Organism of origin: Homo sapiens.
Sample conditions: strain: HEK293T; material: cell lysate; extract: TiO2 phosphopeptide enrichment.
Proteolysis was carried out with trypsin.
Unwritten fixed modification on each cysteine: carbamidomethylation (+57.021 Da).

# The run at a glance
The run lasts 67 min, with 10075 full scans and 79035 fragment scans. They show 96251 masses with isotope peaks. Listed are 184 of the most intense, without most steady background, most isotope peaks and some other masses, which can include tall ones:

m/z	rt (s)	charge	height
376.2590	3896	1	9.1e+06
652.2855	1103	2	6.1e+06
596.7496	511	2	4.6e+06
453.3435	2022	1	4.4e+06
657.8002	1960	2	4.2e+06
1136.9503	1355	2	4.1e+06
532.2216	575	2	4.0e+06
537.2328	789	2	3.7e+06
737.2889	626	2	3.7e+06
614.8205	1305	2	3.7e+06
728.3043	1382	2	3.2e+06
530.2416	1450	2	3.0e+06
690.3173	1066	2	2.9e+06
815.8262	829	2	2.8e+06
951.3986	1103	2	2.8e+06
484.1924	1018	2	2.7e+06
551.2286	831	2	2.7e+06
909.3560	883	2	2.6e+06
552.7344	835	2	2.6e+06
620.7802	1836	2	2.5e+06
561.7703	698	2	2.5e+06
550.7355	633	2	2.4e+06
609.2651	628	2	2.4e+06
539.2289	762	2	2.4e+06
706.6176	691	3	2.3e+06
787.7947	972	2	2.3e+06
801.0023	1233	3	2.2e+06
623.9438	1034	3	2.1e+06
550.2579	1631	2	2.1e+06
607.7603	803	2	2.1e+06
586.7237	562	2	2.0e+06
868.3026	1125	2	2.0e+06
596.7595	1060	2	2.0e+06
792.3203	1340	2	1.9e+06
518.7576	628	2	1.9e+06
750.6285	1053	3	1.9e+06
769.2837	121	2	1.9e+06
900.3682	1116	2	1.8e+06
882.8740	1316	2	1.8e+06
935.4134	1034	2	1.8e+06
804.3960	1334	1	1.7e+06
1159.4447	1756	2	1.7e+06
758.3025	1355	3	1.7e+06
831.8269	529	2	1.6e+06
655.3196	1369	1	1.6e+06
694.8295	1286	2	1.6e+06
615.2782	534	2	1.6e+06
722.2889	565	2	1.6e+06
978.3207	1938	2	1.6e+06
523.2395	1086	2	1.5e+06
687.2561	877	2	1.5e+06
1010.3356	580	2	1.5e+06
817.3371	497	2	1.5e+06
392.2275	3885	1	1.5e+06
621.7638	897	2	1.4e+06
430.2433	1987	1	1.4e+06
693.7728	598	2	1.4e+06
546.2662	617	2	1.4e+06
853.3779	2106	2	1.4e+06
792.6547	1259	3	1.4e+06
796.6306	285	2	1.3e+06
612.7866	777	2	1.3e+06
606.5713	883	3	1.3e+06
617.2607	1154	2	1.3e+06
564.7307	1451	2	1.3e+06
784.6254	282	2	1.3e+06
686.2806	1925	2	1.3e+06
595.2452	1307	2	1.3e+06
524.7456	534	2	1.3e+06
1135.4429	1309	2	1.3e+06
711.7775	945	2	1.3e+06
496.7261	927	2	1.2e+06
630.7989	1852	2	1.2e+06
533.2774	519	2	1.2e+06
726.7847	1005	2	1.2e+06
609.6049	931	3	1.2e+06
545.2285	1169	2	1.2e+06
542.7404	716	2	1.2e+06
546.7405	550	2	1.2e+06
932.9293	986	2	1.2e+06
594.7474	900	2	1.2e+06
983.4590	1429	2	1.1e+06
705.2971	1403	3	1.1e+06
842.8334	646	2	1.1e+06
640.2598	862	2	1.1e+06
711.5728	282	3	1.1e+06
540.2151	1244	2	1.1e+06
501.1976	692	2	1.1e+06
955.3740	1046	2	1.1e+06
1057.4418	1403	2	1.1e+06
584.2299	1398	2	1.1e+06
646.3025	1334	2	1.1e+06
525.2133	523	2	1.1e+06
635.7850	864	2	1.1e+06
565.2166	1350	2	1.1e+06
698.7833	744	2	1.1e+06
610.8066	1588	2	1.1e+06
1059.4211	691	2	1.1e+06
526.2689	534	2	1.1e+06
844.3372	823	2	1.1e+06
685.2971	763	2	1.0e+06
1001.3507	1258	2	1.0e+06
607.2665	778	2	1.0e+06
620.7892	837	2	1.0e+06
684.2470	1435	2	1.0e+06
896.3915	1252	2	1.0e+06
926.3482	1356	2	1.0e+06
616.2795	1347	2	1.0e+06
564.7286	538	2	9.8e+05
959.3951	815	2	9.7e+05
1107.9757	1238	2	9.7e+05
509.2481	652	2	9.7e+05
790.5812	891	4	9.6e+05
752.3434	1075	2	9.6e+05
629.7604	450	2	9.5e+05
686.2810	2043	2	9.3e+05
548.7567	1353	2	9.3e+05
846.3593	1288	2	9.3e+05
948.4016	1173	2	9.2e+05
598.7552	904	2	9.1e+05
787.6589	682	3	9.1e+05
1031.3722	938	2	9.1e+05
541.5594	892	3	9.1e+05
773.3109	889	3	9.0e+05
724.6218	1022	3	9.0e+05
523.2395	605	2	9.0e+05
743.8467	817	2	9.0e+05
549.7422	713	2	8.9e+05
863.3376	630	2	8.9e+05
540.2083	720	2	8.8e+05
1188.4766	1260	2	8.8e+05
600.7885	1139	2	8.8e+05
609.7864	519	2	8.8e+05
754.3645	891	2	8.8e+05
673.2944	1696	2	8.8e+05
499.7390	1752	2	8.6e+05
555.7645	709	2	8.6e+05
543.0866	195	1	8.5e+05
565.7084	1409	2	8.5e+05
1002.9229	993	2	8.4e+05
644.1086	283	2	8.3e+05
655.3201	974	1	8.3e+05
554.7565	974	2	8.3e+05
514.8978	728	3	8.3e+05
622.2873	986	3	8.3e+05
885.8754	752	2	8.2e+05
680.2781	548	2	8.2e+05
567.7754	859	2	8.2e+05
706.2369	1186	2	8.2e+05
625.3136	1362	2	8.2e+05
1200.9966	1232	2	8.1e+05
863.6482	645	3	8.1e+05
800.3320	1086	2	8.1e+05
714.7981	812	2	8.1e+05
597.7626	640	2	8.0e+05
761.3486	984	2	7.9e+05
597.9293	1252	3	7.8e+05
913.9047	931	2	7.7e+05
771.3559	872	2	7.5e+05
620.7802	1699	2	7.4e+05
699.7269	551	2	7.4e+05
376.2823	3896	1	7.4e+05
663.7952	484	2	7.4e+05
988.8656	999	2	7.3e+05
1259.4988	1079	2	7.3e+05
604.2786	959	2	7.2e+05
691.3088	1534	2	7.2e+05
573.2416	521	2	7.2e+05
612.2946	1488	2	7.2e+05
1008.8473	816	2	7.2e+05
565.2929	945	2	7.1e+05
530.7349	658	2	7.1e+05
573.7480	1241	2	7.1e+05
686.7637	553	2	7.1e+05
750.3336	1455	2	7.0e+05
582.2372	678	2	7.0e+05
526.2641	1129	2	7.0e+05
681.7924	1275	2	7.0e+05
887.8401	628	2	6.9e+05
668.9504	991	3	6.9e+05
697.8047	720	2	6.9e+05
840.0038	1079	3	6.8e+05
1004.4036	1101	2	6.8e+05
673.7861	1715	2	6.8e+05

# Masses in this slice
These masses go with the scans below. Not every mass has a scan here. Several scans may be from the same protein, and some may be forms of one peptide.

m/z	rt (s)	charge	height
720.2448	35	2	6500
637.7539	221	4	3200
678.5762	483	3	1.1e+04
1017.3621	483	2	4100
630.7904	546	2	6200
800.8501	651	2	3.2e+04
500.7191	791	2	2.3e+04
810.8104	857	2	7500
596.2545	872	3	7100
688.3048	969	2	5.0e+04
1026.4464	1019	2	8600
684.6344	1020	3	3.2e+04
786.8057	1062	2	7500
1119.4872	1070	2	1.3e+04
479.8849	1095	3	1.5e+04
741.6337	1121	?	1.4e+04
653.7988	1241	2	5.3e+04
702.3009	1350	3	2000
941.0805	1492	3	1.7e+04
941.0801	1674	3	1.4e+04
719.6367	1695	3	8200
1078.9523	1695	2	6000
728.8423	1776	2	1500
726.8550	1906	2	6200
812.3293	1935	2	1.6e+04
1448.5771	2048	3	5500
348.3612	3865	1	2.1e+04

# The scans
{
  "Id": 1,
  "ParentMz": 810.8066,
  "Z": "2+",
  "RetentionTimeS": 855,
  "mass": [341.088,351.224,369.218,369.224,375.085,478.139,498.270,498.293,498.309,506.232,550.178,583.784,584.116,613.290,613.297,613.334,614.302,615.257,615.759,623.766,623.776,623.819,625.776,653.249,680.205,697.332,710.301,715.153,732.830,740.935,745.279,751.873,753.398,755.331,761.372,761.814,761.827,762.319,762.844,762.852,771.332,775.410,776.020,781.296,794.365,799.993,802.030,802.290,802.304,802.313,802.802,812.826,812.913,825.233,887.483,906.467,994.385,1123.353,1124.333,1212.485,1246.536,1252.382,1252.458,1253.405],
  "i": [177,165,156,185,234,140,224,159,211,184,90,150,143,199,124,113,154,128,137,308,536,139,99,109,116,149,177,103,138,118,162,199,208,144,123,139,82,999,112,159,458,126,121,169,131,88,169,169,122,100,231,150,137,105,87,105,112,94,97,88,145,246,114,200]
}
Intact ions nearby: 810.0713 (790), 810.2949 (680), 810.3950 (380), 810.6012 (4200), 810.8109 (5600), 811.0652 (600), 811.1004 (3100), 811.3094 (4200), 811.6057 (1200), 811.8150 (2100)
Peak annotations:
369.224,y3
498.270,y4
613.297,y5
906.467,y7
1246.536,y9
623.776,y9++
745.279,y10++
375.085,b2
715.153,b4
1123.353,b7
1252.382,b8
615.257,y9-NH3++
761.814,precursor-H3PO4++
802.290,precursor-NH3++
615.759,y9-NH3++ isotope
Best match: MY[Phospho]PY[Phospho]HRDEPPR (secure)

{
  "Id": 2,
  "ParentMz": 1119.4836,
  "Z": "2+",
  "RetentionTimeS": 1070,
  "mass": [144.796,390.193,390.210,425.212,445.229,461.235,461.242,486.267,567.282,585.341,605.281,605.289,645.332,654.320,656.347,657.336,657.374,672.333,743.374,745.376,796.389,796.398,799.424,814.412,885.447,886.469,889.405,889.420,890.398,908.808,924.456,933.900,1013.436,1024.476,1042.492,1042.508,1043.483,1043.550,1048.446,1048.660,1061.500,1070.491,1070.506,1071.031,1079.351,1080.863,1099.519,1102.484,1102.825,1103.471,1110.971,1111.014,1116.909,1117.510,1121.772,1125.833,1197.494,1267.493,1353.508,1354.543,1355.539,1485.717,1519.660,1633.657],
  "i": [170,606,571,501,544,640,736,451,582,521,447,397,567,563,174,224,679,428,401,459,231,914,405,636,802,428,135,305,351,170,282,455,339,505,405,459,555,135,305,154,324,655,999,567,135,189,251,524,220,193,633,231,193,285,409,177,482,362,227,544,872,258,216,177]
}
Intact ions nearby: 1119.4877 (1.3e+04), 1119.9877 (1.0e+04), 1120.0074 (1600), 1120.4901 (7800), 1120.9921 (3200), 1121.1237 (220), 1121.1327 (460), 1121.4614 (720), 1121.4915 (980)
Peak annotations:
390.193,y4
461.235,y5
605.289,y7
1042.492,y12
1353.508,y15
933.900,y22++
1048.446,y25++
656.347,b9
743.374,b10
814.412,b11
885.447,b12
1633.657,b20
1024.476,y12-H2O
425.212,b6-H2O
567.282,b8-H2O
796.398,b11-H2O
1070.506,precursor-H3PO4++
1110.971,precursor-NH3++
Best match: AAAASAAAASAASGS[Phospho]PGPGEGSAGGEK (uncertain); else AAAASAAAASAAS[Phospho]GSPGPGEGSAGGEK (outside chance)
The fragments leave the site open.

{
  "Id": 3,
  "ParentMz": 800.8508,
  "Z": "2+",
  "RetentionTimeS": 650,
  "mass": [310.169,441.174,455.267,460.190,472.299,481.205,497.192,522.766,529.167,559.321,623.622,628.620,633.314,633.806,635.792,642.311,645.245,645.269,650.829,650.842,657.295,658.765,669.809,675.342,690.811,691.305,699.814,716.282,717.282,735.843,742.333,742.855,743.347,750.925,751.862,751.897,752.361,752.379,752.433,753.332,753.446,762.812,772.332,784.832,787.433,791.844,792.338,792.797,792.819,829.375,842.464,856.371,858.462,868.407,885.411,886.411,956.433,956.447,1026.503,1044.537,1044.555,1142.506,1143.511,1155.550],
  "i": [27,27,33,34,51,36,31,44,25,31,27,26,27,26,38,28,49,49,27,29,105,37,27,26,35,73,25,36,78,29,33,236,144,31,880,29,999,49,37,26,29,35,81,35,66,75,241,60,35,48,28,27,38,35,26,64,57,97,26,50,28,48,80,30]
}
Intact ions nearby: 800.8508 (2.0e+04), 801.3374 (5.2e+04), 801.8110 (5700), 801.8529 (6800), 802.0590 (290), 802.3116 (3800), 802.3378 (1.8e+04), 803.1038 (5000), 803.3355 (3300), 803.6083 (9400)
Peak annotations:
657.295,y5
772.332,y6
885.411,y7
956.447,y8
1142.506,y10
635.792,y11++
699.814,y12++
645.245,b6
716.282,b7
829.375,b8
559.321,y5-H3PO4
787.433,y7-H3PO4
858.462,y8-H3PO4
1044.537,y10-H3PO4
522.766,y10-H3PO4++
650.829,y12-H3PO4++
690.811,y12-H2O++
691.305,y12-NH3++
441.174,b4-H2O
751.862,precursor-H3PO4++
791.844,precursor-H2O++
792.338,precursor-NH3++
752.361,precursor-H3PO4++ isotope
Best match: SDQQGEALDSS[Phospho]QKK (uncertain); else SDQQGEALDS[Phospho]SQKK (uncertain)
The fragments leave the site open.

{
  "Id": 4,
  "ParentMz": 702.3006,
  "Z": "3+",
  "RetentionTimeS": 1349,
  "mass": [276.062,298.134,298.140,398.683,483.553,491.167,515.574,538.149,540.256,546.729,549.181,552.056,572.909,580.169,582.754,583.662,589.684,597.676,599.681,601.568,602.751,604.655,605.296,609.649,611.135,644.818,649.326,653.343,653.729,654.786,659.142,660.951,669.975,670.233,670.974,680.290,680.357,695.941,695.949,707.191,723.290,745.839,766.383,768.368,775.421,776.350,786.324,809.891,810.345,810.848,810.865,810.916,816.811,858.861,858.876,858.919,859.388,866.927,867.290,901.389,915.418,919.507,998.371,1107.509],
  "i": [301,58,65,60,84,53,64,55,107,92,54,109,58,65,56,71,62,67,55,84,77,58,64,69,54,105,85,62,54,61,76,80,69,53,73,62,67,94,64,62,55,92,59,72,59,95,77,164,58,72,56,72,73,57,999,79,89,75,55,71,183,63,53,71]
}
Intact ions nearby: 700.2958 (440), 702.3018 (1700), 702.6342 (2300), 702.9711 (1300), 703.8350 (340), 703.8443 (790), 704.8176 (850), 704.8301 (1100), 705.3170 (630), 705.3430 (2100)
Peak annotations:
745.839,y12++
810.345,y13++
858.876,y14++
915.418,y15++
276.062,b2
1107.509,y10-H3PO4
809.891,y14-H3PO4++
298.140,int EPA
810.848,y13++ isotope
Best match: DCLPEREPASCES[Phospho]PHLK (favoured); else DCLPEREPAS[Phospho]CESPHLK (outside chance)
The fragments leave the site open.

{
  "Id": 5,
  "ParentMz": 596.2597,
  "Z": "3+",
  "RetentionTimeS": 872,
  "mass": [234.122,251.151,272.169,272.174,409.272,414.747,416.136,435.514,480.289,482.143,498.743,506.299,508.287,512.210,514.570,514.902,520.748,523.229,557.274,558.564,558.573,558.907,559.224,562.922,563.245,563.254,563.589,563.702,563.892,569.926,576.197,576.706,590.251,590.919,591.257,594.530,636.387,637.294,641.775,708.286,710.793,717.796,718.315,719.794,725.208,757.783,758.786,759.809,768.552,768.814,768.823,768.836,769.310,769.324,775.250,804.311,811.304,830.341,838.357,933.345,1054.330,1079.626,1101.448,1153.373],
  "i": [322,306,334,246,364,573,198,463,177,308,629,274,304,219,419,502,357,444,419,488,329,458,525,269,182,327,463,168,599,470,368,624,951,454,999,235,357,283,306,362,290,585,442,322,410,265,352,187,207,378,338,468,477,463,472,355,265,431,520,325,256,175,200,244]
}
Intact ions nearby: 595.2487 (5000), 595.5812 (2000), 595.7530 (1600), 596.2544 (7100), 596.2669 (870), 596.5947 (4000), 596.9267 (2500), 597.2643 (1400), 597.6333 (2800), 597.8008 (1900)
Peak annotations:
811.304,y7
1054.330,y8
576.197,y9++
768.814,y13++
558.564,y14+++
251.151,b2
508.287,b5
636.387,b6
759.809,y13-H2O++
480.289,a5
590.251,precursor-H2O+++
769.310,y13++ isotope
Best match: IHTGVKPY[Phospho]GCTECGK (probable)

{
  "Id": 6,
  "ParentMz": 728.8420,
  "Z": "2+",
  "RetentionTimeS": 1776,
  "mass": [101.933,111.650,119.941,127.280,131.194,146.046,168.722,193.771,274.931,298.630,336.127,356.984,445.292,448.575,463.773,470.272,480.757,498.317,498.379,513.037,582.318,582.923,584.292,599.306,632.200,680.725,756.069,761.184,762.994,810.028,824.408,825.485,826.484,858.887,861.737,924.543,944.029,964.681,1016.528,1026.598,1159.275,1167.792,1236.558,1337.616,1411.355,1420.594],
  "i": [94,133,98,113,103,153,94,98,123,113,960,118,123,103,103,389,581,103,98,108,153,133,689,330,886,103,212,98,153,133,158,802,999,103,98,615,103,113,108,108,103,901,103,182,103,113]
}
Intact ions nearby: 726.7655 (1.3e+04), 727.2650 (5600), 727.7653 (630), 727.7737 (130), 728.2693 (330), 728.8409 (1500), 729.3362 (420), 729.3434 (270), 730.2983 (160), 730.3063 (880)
Peak annotations:
470.272,y4
599.306,y5
825.485,y7
924.543,y8
584.292,y9++
632.200,b5
Best match: SDSY[Phospho]VLLEHSVK (uncertain); else S[Phospho]DSYVLLEHSVK (outside chance)
The fragments leave the site open.

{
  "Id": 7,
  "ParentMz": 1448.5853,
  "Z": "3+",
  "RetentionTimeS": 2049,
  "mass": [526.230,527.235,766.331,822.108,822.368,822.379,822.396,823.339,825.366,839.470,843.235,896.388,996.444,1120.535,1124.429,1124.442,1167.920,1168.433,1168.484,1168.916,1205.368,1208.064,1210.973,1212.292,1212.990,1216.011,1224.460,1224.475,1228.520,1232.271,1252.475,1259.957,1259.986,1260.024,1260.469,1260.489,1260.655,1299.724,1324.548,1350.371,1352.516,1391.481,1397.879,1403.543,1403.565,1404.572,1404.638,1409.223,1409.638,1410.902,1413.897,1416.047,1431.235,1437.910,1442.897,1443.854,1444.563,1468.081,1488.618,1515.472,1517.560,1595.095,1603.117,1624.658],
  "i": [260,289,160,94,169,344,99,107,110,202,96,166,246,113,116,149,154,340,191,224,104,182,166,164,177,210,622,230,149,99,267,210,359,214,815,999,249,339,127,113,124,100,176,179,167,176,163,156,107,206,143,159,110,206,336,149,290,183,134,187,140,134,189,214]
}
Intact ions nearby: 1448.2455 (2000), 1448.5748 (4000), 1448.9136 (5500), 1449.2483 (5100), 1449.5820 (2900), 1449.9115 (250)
Peak annotations:
1403.565,b13
1216.011,b22++
1624.658,b29++
1404.572,b13 isotope
Best match: GQDFEKSDHGSSQNTSM[Oxidation]SSIYQNCAMEVLMS[Phospho]SCSQCR isolated at M+1 (outside chance); else GQDFEKSDHGSSQNTSM[Oxidation]SSIYQNCAMEVLMSS[Phospho]CSQCR isolated at M+1 (outside chance); else GQDFEKSDHGSSQNTSMSSIYQNCAMEVLM[Oxidation]S[Phospho]SCSQCR isolated at M+1 (outside chance); else GQDFEKSDHGSSQNTSMSSIYQNCAM[Oxidation]EVLMS[Phospho]SCSQCR isolated at M+1 (outside chance)
The fragments leave the site open.

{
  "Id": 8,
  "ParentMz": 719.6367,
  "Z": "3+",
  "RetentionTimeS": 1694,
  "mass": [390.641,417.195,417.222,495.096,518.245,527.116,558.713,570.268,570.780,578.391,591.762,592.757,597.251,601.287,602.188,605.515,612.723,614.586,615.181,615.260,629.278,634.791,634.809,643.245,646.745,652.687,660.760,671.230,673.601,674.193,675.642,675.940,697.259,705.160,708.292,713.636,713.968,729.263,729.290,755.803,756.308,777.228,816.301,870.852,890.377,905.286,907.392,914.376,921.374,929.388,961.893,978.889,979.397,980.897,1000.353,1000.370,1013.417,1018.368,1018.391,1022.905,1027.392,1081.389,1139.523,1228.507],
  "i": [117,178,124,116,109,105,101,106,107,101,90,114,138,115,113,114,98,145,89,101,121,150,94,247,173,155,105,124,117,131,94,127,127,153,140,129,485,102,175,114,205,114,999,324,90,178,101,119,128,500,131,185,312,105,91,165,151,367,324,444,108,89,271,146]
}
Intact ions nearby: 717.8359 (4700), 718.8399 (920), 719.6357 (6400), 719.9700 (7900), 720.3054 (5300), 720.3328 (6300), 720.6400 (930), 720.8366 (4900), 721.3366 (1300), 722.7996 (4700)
Peak annotations:
729.263,y5
816.301,y6
929.388,y7
1139.523,y9
570.268,y9++
755.803,y11++
870.852,y13++
921.374,y14++
614.586,y14+++
978.889,y15++
417.195,b4
518.245,b5
1018.368,b8
1228.507,b10
1013.417,y16-H2O++
629.278,b6-H2O
1000.370,b8-H2O
713.636,precursor-H2O+++
713.968,precursor-NH3+++
756.308,y11++ isotope
979.397,y15++ isotope
Best match: LSDTTEY[Phospho]QPILSSY[Phospho]SHR (secure)

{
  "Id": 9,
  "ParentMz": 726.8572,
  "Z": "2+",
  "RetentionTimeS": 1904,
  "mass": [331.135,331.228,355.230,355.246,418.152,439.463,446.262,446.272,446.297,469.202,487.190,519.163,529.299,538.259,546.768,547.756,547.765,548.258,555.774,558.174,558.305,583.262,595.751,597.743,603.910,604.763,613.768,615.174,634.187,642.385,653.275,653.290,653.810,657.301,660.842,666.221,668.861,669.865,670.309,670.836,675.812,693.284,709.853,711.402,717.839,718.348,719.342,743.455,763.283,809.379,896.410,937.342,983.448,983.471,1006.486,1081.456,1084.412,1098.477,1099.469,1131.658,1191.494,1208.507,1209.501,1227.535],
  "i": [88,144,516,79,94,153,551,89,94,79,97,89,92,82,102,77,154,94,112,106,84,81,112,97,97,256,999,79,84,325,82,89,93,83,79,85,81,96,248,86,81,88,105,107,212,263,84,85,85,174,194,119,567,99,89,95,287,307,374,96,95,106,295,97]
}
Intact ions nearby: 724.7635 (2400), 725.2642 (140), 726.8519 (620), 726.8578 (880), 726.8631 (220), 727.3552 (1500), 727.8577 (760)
Peak annotations:
331.228,y3
446.262,y4
642.385,y6
809.379,y7
896.410,y8
983.448,y9
1098.477,y10
613.768,y11++
670.309,y12++
355.230,b3
711.402,y7-H3PO4
1081.456,y10-NH3
1208.507,y11-H2O
1209.501,y11-NH3
604.763,y11-H2O++
717.839,precursor-H2O++
718.348,precursor-NH3++
Best match: LLQDSSS[Phospho]PVDLAK (secure)

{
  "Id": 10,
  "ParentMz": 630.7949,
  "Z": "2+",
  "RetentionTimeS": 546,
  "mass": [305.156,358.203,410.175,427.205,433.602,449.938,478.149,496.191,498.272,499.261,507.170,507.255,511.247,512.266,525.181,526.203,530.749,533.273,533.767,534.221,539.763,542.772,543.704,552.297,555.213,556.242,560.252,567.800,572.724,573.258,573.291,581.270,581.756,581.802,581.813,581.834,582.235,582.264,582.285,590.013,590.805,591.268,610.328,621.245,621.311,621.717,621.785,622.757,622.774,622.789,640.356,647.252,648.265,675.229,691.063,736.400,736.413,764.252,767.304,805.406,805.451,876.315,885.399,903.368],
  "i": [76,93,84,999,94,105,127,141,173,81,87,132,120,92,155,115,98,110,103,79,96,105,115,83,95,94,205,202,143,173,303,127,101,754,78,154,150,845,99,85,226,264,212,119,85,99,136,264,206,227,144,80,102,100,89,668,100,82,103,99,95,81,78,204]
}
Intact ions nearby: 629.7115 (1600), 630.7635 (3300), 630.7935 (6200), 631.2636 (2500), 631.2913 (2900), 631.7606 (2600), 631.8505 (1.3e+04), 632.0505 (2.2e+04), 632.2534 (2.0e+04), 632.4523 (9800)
Peak annotations:
358.203,y3
736.400,y7
525.181,b4
903.368,b8
885.399,y8-H2O
427.205,b4-H3PO4
507.170,b4-H2O
621.311,b6-H3PO4
805.406,b8-H3PO4
581.802,precursor-H3PO4++
621.785,precursor-H2O++
Best match: RNSS[Phospho]PPPSPNK (uncertain); else RNS[Phospho]SPPPSPNK (uncertain)
The fragments leave the site open.

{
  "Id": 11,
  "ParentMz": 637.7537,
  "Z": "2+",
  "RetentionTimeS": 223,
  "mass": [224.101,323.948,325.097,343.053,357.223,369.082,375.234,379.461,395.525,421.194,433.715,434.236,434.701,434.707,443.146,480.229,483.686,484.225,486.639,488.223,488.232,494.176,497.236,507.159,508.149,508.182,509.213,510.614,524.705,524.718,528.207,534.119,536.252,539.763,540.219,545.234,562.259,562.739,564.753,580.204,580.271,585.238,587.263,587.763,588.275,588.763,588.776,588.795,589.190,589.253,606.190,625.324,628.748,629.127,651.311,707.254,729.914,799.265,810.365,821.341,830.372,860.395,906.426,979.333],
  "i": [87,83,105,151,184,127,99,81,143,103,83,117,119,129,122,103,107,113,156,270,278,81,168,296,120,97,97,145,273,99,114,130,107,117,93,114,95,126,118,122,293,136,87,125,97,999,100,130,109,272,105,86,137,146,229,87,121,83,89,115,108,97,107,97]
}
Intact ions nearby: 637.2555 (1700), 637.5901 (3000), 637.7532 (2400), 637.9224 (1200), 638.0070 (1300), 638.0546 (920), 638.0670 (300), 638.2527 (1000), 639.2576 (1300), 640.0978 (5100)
Peak annotations:
580.271,y6
651.311,y7
906.426,y10
369.082,b3
562.259,y6-H2O
488.232,y11-H3PO4++
528.207,y11-H2O++
585.238,y12-H2O++
606.190,b6-H2O
588.763,precursor-H3PO4++
628.748,precursor-H2O++
Best match: SNS[Phospho]PGTASSGSSR (favoured); else S[Phospho]NSPGTASSGSSR (outside chance)
The fragments leave the site open.

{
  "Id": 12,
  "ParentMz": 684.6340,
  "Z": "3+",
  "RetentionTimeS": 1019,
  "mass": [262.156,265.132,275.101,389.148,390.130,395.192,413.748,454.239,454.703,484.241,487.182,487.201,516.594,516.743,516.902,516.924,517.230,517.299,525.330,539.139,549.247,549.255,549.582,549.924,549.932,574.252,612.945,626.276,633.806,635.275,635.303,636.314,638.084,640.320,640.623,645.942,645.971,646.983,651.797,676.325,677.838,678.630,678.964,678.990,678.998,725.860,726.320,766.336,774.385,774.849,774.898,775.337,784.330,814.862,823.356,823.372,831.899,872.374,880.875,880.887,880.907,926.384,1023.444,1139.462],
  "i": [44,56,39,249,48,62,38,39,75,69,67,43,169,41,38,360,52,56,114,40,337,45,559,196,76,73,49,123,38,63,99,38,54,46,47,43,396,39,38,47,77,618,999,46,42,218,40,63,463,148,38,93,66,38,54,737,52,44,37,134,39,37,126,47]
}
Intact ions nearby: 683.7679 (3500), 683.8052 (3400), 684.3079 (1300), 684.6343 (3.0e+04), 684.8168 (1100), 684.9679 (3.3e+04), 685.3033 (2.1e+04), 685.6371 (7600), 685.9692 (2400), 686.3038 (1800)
Peak annotations:
525.330,y4
454.703,y7++
626.276,y10++
726.320,y12++
774.849,y13++
823.372,y14++
549.255,y14+++
880.887,y15++
574.252,y9-NH3++
725.860,y13-H3PO4++
766.336,y13-NH3++
774.385,y14-H3PO4++
814.862,y14-NH3++
831.899,y15-H3PO4++
872.374,y15-NH3++
275.101,b2-NH3
389.148,b3-H2O
390.130,b3-NH3
487.182,b4-NH3
784.330,b7-NH3
678.630,precursor-H2O+++
678.964,precursor-NH3+++
395.192,int PPAE
Best match: QYDPPAESQQSES[Phospho]PPRR (favoured); else QYDPPAESQQS[Phospho]ESPPRR (outside chance)
The fragments leave the site open.

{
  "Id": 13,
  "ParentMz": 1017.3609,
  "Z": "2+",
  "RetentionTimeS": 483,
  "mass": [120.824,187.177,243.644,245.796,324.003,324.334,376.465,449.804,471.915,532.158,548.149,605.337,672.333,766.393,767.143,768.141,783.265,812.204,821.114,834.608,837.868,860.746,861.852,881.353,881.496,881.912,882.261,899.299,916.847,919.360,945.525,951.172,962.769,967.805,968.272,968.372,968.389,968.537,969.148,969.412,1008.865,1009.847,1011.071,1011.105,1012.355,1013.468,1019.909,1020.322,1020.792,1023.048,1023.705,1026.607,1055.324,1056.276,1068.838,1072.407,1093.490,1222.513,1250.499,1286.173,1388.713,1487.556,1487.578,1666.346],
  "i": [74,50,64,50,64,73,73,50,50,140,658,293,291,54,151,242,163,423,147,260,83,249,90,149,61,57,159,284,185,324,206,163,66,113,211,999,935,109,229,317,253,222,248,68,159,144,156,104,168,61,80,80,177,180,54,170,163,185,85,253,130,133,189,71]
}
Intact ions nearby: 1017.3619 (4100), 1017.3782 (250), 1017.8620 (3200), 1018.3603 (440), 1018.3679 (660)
Peak annotations:
605.337,y5
1093.490,y9
1222.513,y10
548.149,b4
812.204,b6
1056.276,b8
968.372,precursor-H3PO4++
1008.865,precursor-NH3++
Best match: HQS[Phospho]DPS[Phospho]EDEDERSSQK (probable)

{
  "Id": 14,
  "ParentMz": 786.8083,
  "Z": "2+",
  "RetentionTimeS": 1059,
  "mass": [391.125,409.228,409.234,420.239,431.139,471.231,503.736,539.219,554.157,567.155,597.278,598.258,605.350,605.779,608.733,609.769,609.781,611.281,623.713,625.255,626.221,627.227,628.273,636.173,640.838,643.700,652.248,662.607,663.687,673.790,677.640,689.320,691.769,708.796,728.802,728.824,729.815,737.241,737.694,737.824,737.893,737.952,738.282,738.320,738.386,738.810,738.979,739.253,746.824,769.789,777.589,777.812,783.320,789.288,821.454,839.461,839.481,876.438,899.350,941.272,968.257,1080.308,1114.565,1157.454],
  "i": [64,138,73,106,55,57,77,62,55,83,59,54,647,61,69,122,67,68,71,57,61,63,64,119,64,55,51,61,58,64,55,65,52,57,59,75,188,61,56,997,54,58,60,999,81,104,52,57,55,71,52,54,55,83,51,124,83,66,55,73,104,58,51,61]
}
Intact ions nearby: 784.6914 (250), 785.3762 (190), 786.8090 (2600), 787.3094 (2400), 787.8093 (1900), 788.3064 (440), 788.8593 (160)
Peak annotations:
409.228,y3
605.350,y5
839.461,y7
420.239,y7++
503.736,y8++
609.769,y10++
567.155,b4
968.257,b7
636.173,b5-H3PO4
737.824,precursor-H3PO4++
777.812,precursor-H2O++
Best match: [Gln->pyro-Glu]-QY[Phospho]PDS[Phospho]PHPVPHR (probable)

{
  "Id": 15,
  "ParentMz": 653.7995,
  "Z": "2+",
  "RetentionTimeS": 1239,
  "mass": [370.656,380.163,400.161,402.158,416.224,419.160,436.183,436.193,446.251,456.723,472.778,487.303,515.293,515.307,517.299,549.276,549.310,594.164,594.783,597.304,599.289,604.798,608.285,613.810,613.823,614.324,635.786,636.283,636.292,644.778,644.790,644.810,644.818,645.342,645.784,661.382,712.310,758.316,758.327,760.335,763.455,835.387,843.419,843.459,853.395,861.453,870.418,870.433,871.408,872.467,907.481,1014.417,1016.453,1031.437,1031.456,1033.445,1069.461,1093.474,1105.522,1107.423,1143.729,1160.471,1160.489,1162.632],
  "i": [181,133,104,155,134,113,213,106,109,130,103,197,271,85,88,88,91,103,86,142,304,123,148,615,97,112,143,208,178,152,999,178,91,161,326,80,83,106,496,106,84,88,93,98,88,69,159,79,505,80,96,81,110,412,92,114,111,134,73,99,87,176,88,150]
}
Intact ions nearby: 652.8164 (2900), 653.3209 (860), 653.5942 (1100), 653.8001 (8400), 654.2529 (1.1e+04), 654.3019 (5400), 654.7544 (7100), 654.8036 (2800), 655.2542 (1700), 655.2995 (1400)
Peak annotations:
436.183,y3
549.276,y4
1093.474,y8
416.224,b4
515.293,b5
758.327,b6
871.408,b7
1031.437,b8
1160.489,b9
419.160,y3-NH3
370.656,b6-H2O++
853.395,b7-H2O
1014.417,b8-NH3
604.798,precursor-H3PO4++
644.790,precursor-H2O++
Best match: RGTTVY[Phospho]LCEK (secure)

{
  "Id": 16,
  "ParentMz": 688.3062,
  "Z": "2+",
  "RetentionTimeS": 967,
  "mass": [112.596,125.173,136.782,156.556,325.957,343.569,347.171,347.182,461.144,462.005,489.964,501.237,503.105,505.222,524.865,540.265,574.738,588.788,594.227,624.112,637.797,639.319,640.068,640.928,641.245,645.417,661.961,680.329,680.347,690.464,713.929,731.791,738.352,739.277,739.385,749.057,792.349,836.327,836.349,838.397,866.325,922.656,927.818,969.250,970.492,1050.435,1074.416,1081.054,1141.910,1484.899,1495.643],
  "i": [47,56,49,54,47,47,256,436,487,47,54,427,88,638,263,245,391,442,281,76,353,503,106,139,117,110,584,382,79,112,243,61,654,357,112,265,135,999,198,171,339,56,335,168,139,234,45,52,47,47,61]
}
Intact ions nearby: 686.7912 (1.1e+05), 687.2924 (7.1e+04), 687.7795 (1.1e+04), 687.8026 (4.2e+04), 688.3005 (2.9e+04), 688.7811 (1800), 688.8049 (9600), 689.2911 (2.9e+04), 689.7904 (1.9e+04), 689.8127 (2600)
Peak annotations:
347.171,y3
501.237,y5
739.277,y7
836.327,y8
738.352,y8-H3PO4
540.265,y11-H3PO4++
588.788,y12-H3PO4++
639.319,precursor-H3PO4++
Best match: TPQNVPAS[Phospho]PGGDR (secure)

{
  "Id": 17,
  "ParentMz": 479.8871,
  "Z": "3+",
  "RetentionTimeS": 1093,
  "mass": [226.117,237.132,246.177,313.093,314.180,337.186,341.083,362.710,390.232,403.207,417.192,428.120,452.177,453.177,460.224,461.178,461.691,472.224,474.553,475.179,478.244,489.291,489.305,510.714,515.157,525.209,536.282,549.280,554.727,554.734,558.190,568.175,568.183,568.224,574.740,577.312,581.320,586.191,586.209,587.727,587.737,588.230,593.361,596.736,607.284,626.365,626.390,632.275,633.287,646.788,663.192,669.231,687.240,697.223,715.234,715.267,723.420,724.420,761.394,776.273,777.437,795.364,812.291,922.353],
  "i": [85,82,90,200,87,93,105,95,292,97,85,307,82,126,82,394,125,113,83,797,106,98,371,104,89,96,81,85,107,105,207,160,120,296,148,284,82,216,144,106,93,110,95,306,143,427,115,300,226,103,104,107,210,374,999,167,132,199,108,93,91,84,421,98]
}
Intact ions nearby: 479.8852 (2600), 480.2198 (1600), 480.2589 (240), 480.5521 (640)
Peak annotations:
246.177,y2
390.232,y4
489.305,y5
626.365,y6
723.420,y7
549.280,y11++
341.083,b2
428.120,b3
515.157,b4
586.191,b5
715.234,b6
812.291,b7
475.179,b8++
568.224,b10++
596.736,b11++
568.183,b5-H2O
697.223,b6-H2O
587.737,b11-H2O++
313.093,a2
687.240,a6
478.244,int PHVSG
577.312,int PHVSGV
Best match: PY[Phospho]SSAEPHVSGVK (secure)

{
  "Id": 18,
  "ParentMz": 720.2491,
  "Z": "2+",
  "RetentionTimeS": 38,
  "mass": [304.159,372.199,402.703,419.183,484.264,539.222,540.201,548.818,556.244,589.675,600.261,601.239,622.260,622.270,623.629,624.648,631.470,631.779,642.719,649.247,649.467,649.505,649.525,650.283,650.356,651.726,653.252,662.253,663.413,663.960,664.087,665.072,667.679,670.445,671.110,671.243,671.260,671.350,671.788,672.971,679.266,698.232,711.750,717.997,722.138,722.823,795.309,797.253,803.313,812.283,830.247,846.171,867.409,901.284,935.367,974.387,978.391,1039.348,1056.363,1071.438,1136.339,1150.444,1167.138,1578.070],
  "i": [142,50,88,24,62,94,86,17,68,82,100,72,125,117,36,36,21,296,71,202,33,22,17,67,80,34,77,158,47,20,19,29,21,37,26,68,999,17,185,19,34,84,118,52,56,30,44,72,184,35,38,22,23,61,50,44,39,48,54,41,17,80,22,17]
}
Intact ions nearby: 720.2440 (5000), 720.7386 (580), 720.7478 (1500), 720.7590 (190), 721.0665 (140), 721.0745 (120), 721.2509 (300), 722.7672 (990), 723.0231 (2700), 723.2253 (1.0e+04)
Peak annotations:
304.159,y2
419.183,y3
830.247,y6
901.284,y7
372.199,b3
1136.339,b9
803.313,y7-H3PO4
679.266,b6-H3PO4
671.260,precursor-H3PO4++
Best match: RNTS[Phospho]AS[Phospho]DEDER (probable)

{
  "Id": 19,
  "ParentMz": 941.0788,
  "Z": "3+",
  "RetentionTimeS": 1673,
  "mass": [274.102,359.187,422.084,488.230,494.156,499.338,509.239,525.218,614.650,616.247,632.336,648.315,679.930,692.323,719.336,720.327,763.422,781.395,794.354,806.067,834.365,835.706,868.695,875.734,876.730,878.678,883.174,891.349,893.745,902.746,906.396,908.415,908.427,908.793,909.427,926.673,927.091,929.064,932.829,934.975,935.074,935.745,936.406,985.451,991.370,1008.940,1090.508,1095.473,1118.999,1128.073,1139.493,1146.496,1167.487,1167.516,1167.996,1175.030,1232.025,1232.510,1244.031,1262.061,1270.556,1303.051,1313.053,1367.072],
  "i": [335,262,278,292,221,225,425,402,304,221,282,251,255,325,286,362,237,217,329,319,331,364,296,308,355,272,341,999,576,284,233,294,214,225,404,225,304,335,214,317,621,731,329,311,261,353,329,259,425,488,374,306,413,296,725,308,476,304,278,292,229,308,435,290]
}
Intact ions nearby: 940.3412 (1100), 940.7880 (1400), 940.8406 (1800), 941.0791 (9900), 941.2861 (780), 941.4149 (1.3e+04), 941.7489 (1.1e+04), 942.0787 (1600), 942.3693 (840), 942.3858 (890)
Peak annotations:
499.338,y4
1095.473,y20++
1167.487,y22++
1232.025,y23++
359.187,b4
488.230,b5
648.315,y5-H2O
1139.493,y11-NH3
1262.061,y25-H3PO4++
908.415,precursor-H3PO4+++
935.074,precursor-H2O+++
1167.996,y22++ isotope
Best match: VTGTEGSSSTLVDY[Phospho]TSTSSTGGS[Phospho]PVRK (outside chance); else VTGTEGSSSTLVDYTSTSS[Phospho]TGGS[Phospho]PVRK (outside chance); else VTGTEGSSSTLVDYTSTS[Phospho]STGGS[Phospho]PVRK (outside chance)
The fragments leave the site open.

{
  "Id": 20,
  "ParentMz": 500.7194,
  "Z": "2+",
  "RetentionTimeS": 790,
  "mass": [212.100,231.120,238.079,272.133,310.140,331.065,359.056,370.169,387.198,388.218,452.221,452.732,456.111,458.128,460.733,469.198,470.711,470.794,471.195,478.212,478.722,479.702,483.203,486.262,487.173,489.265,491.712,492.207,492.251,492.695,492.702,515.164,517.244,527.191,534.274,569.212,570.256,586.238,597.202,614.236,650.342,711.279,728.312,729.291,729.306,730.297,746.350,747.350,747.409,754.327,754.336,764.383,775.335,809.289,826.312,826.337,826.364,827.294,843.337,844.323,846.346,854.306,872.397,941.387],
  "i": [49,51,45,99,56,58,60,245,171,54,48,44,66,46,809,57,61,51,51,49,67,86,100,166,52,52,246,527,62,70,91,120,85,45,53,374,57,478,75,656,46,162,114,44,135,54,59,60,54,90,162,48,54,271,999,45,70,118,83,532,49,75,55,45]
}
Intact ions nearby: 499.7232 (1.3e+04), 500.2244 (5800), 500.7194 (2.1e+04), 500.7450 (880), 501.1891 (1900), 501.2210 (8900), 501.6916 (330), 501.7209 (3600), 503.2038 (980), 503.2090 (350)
Peak annotations:
387.198,y3
486.262,y4
729.291,y5
844.323,y6
272.133,b2
515.164,b3
614.236,b4
711.279,b5
826.312,b6
370.169,y3-NH3
827.294,y6-NH3
597.202,b4-NH3
809.289,b6-NH3
487.173,a3
586.238,a4
491.712,precursor-H2O++
492.207,precursor-NH3++
458.128,int DY[Phospho]V
Best match: RDY[Phospho]VPDR (secure)

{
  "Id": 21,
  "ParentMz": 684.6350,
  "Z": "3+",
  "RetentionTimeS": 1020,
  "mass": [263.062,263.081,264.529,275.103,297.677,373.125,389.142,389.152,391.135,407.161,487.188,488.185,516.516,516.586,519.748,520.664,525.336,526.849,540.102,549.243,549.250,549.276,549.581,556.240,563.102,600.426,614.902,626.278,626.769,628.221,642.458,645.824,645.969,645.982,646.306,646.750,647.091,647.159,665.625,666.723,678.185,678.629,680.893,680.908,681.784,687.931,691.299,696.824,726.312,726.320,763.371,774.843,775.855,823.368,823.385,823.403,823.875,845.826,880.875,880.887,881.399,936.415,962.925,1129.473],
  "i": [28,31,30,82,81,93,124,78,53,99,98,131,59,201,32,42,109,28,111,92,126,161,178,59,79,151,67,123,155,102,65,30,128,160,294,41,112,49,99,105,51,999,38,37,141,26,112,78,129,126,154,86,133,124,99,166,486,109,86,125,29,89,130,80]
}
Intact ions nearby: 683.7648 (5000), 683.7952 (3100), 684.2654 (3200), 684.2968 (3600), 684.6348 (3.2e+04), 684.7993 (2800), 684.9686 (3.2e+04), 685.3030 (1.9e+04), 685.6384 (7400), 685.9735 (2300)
Peak annotations:
525.336,y4
626.278,y10++
726.320,y12++
774.843,y13++
823.368,y14++
549.250,y14+++
880.887,y15++
407.161,b3
297.677,y5-H3PO4++
681.784,y11-H2O++
275.103,b2-NH3
389.142,b3-H2O
487.188,b4-NH3
678.629,precursor-H2O+++
549.581,y14+++ isotope
Best match: QYDPPAESQQSES[Phospho]PPRR (probable)

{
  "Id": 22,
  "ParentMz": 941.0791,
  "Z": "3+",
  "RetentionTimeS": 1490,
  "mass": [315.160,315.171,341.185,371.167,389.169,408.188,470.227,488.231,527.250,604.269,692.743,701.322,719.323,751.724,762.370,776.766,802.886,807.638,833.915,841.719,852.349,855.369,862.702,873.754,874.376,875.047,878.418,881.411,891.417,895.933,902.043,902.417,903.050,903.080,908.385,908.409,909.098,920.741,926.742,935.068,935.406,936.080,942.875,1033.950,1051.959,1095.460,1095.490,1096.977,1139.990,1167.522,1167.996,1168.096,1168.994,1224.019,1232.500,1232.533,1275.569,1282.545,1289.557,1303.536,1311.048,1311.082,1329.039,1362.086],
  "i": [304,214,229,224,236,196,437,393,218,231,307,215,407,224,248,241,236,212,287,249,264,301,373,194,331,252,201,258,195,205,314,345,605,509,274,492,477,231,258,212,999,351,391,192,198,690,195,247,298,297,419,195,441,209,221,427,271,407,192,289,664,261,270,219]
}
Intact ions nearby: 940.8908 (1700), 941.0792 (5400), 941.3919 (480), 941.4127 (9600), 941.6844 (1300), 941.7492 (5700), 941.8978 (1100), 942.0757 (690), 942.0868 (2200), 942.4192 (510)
Peak annotations:
881.411,y8
1051.959,y19++
1095.460,y20++
1167.522,y22++
1282.545,y24++
855.369,y24+++
1311.048,y25++
874.376,y25+++
488.231,b5
719.323,b8
762.370,y7-H2O
341.185,b4-H2O
470.227,b5-H2O
527.250,b6-H2O
701.322,b8-H2O
1329.039,b26-H2O++
908.409,precursor-H3PO4+++
935.068,precursor-H2O+++
935.406,precursor-NH3+++
Best match: VTGTEGSSSTLVDY[Phospho]TSTSSTGGS[Phospho]PVRK (outside chance); else VTGTEGSSSTLVDYTSTSS[Phospho]TGGS[Phospho]PVRK (outside chance); else VTGTEGSSSTLVDYTSTS[Phospho]STGGS[Phospho]PVRK (outside chance); else VTGTEGSSSTLVDYTS[Phospho]TSSTGGS[Phospho]PVRK (outside chance)
The fragments leave the site open.

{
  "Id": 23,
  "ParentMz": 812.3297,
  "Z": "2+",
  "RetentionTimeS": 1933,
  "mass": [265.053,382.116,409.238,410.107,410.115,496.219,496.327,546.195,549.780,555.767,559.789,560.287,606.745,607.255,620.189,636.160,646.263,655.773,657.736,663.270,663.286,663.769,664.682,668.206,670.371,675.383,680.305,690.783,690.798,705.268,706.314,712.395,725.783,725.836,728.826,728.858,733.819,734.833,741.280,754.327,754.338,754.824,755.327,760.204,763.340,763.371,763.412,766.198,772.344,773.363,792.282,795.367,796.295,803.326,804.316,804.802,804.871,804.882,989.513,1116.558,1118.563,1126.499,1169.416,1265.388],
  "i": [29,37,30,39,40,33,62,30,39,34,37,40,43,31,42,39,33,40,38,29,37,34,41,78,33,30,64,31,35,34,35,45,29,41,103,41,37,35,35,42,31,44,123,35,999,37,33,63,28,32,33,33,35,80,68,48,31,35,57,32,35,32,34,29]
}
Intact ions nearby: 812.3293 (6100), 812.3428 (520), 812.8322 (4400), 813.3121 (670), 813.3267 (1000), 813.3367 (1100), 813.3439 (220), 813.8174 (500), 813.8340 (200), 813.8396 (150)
Peak annotations:
496.327,y4
712.395,y6
1116.558,y9
680.305,y10++
728.826,y11++
1265.388,b9
549.780,y9-H2O++
410.107,b3-H3PO4
763.340,precursor-H3PO4++
803.326,precursor-H2O++
Best match: S[Phospho]PY[Phospho]QEFTDHLVK (secure)

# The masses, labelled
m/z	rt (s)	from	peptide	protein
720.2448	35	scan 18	RNTS[Phospho]AS[Phospho]DEDER	LRRFIP1
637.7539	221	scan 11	SNS[Phospho]PGTASSGSSR (site uncertain)	ZC2HC1A
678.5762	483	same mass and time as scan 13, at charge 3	HQS[Phospho]DPS[Phospho]EDEDERSSQK	SGK3
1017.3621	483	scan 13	HQS[Phospho]DPS[Phospho]EDEDERSSQK	SGK3
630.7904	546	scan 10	RNSS[Phospho]PPPSPNK (site uncertain)	ATP2B1
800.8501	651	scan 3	SDQQGEALDSS[Phospho]QKK (site uncertain)	LRRFIP1
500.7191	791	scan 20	RDY[Phospho]VPDR	YLPM1
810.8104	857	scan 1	MY[Phospho]PY[Phospho]HRDEPPR	YLPM1
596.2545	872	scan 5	IHTGVKPY[Phospho]GCTECGK	ZNF331
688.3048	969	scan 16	TPQNVPAS[Phospho]PGGDR	RFX7
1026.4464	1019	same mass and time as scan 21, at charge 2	QYDPPAESQQSES[Phospho]PPRR	KLC3
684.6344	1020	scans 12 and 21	QYDPPAESQQSES[Phospho]PPRR	KLC3
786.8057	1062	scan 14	[Gln->pyro-Glu]-QY[Phospho]PDS[Phospho]PHPVPHR	RPRD2
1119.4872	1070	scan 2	AAAASAAAASAASGS[Phospho]PGPGEGSAGGEK (uncertain)	TRIM28, if the peptide is right
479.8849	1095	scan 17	PY[Phospho]SSAEPHVSGVK	TRIM28
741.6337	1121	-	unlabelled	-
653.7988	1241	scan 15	RGTTVY[Phospho]LCEK	DIS3
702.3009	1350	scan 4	DCLPEREPASCES[Phospho]PHLK (site uncertain)	SSH2
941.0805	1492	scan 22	VTGTEGSSSTLVDY[Phospho]TSTSSTGGS[Phospho]PVRK (only a guess)	RBBP6, if the peptide is right
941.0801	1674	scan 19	VTGTEGSSSTLVDY[Phospho]TSTSSTGGS[Phospho]PVRK (only a guess)	RBBP6, if the peptide is right
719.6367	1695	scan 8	LSDTTEY[Phospho]QPILSSY[Phospho]SHR	RPRD2
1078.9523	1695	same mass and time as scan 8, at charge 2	LSDTTEY[Phospho]QPILSSY[Phospho]SHR	RPRD2
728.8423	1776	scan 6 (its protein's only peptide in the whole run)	SDSY[Phospho]VLLEHSVK (site uncertain)	ANAPC5 (rests on one peptide)
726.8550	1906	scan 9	LLQDSSS[Phospho]PVDLAK	NCOA2
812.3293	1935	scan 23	S[Phospho]PY[Phospho]QEFTDHLVK	RPS2
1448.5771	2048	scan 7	GQDFEKSDHGSSQNTSM[Oxidation]SSIYQNCAMEVLMS[Phospho]SCSQCR isolated at M+1 (only a guess)	DENND4C, if the peptide is right
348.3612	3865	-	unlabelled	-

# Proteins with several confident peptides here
- Scans 1 and 20: 2 peptides of YLP motif-containing protein 1 (YLPM1, P49750). These scans cover residues 1180-1190 and 1387-1393 of its 2146 residues.
- Scans 3 and 18: 2 peptides of Leucine-rich repeat flightless-interacting protein 1 (LRRFIP1, Q32MZ4). These scans cover residues 63-73 and 555-568 of its 808 residues.
- Scans 8 and 14: 2 peptides of Regulation of nuclear pre-mRNA domain-containing protein 2 (RPRD2, Q5VT52). These scans cover residues 863-879 and 961-972 of its 1461 residues.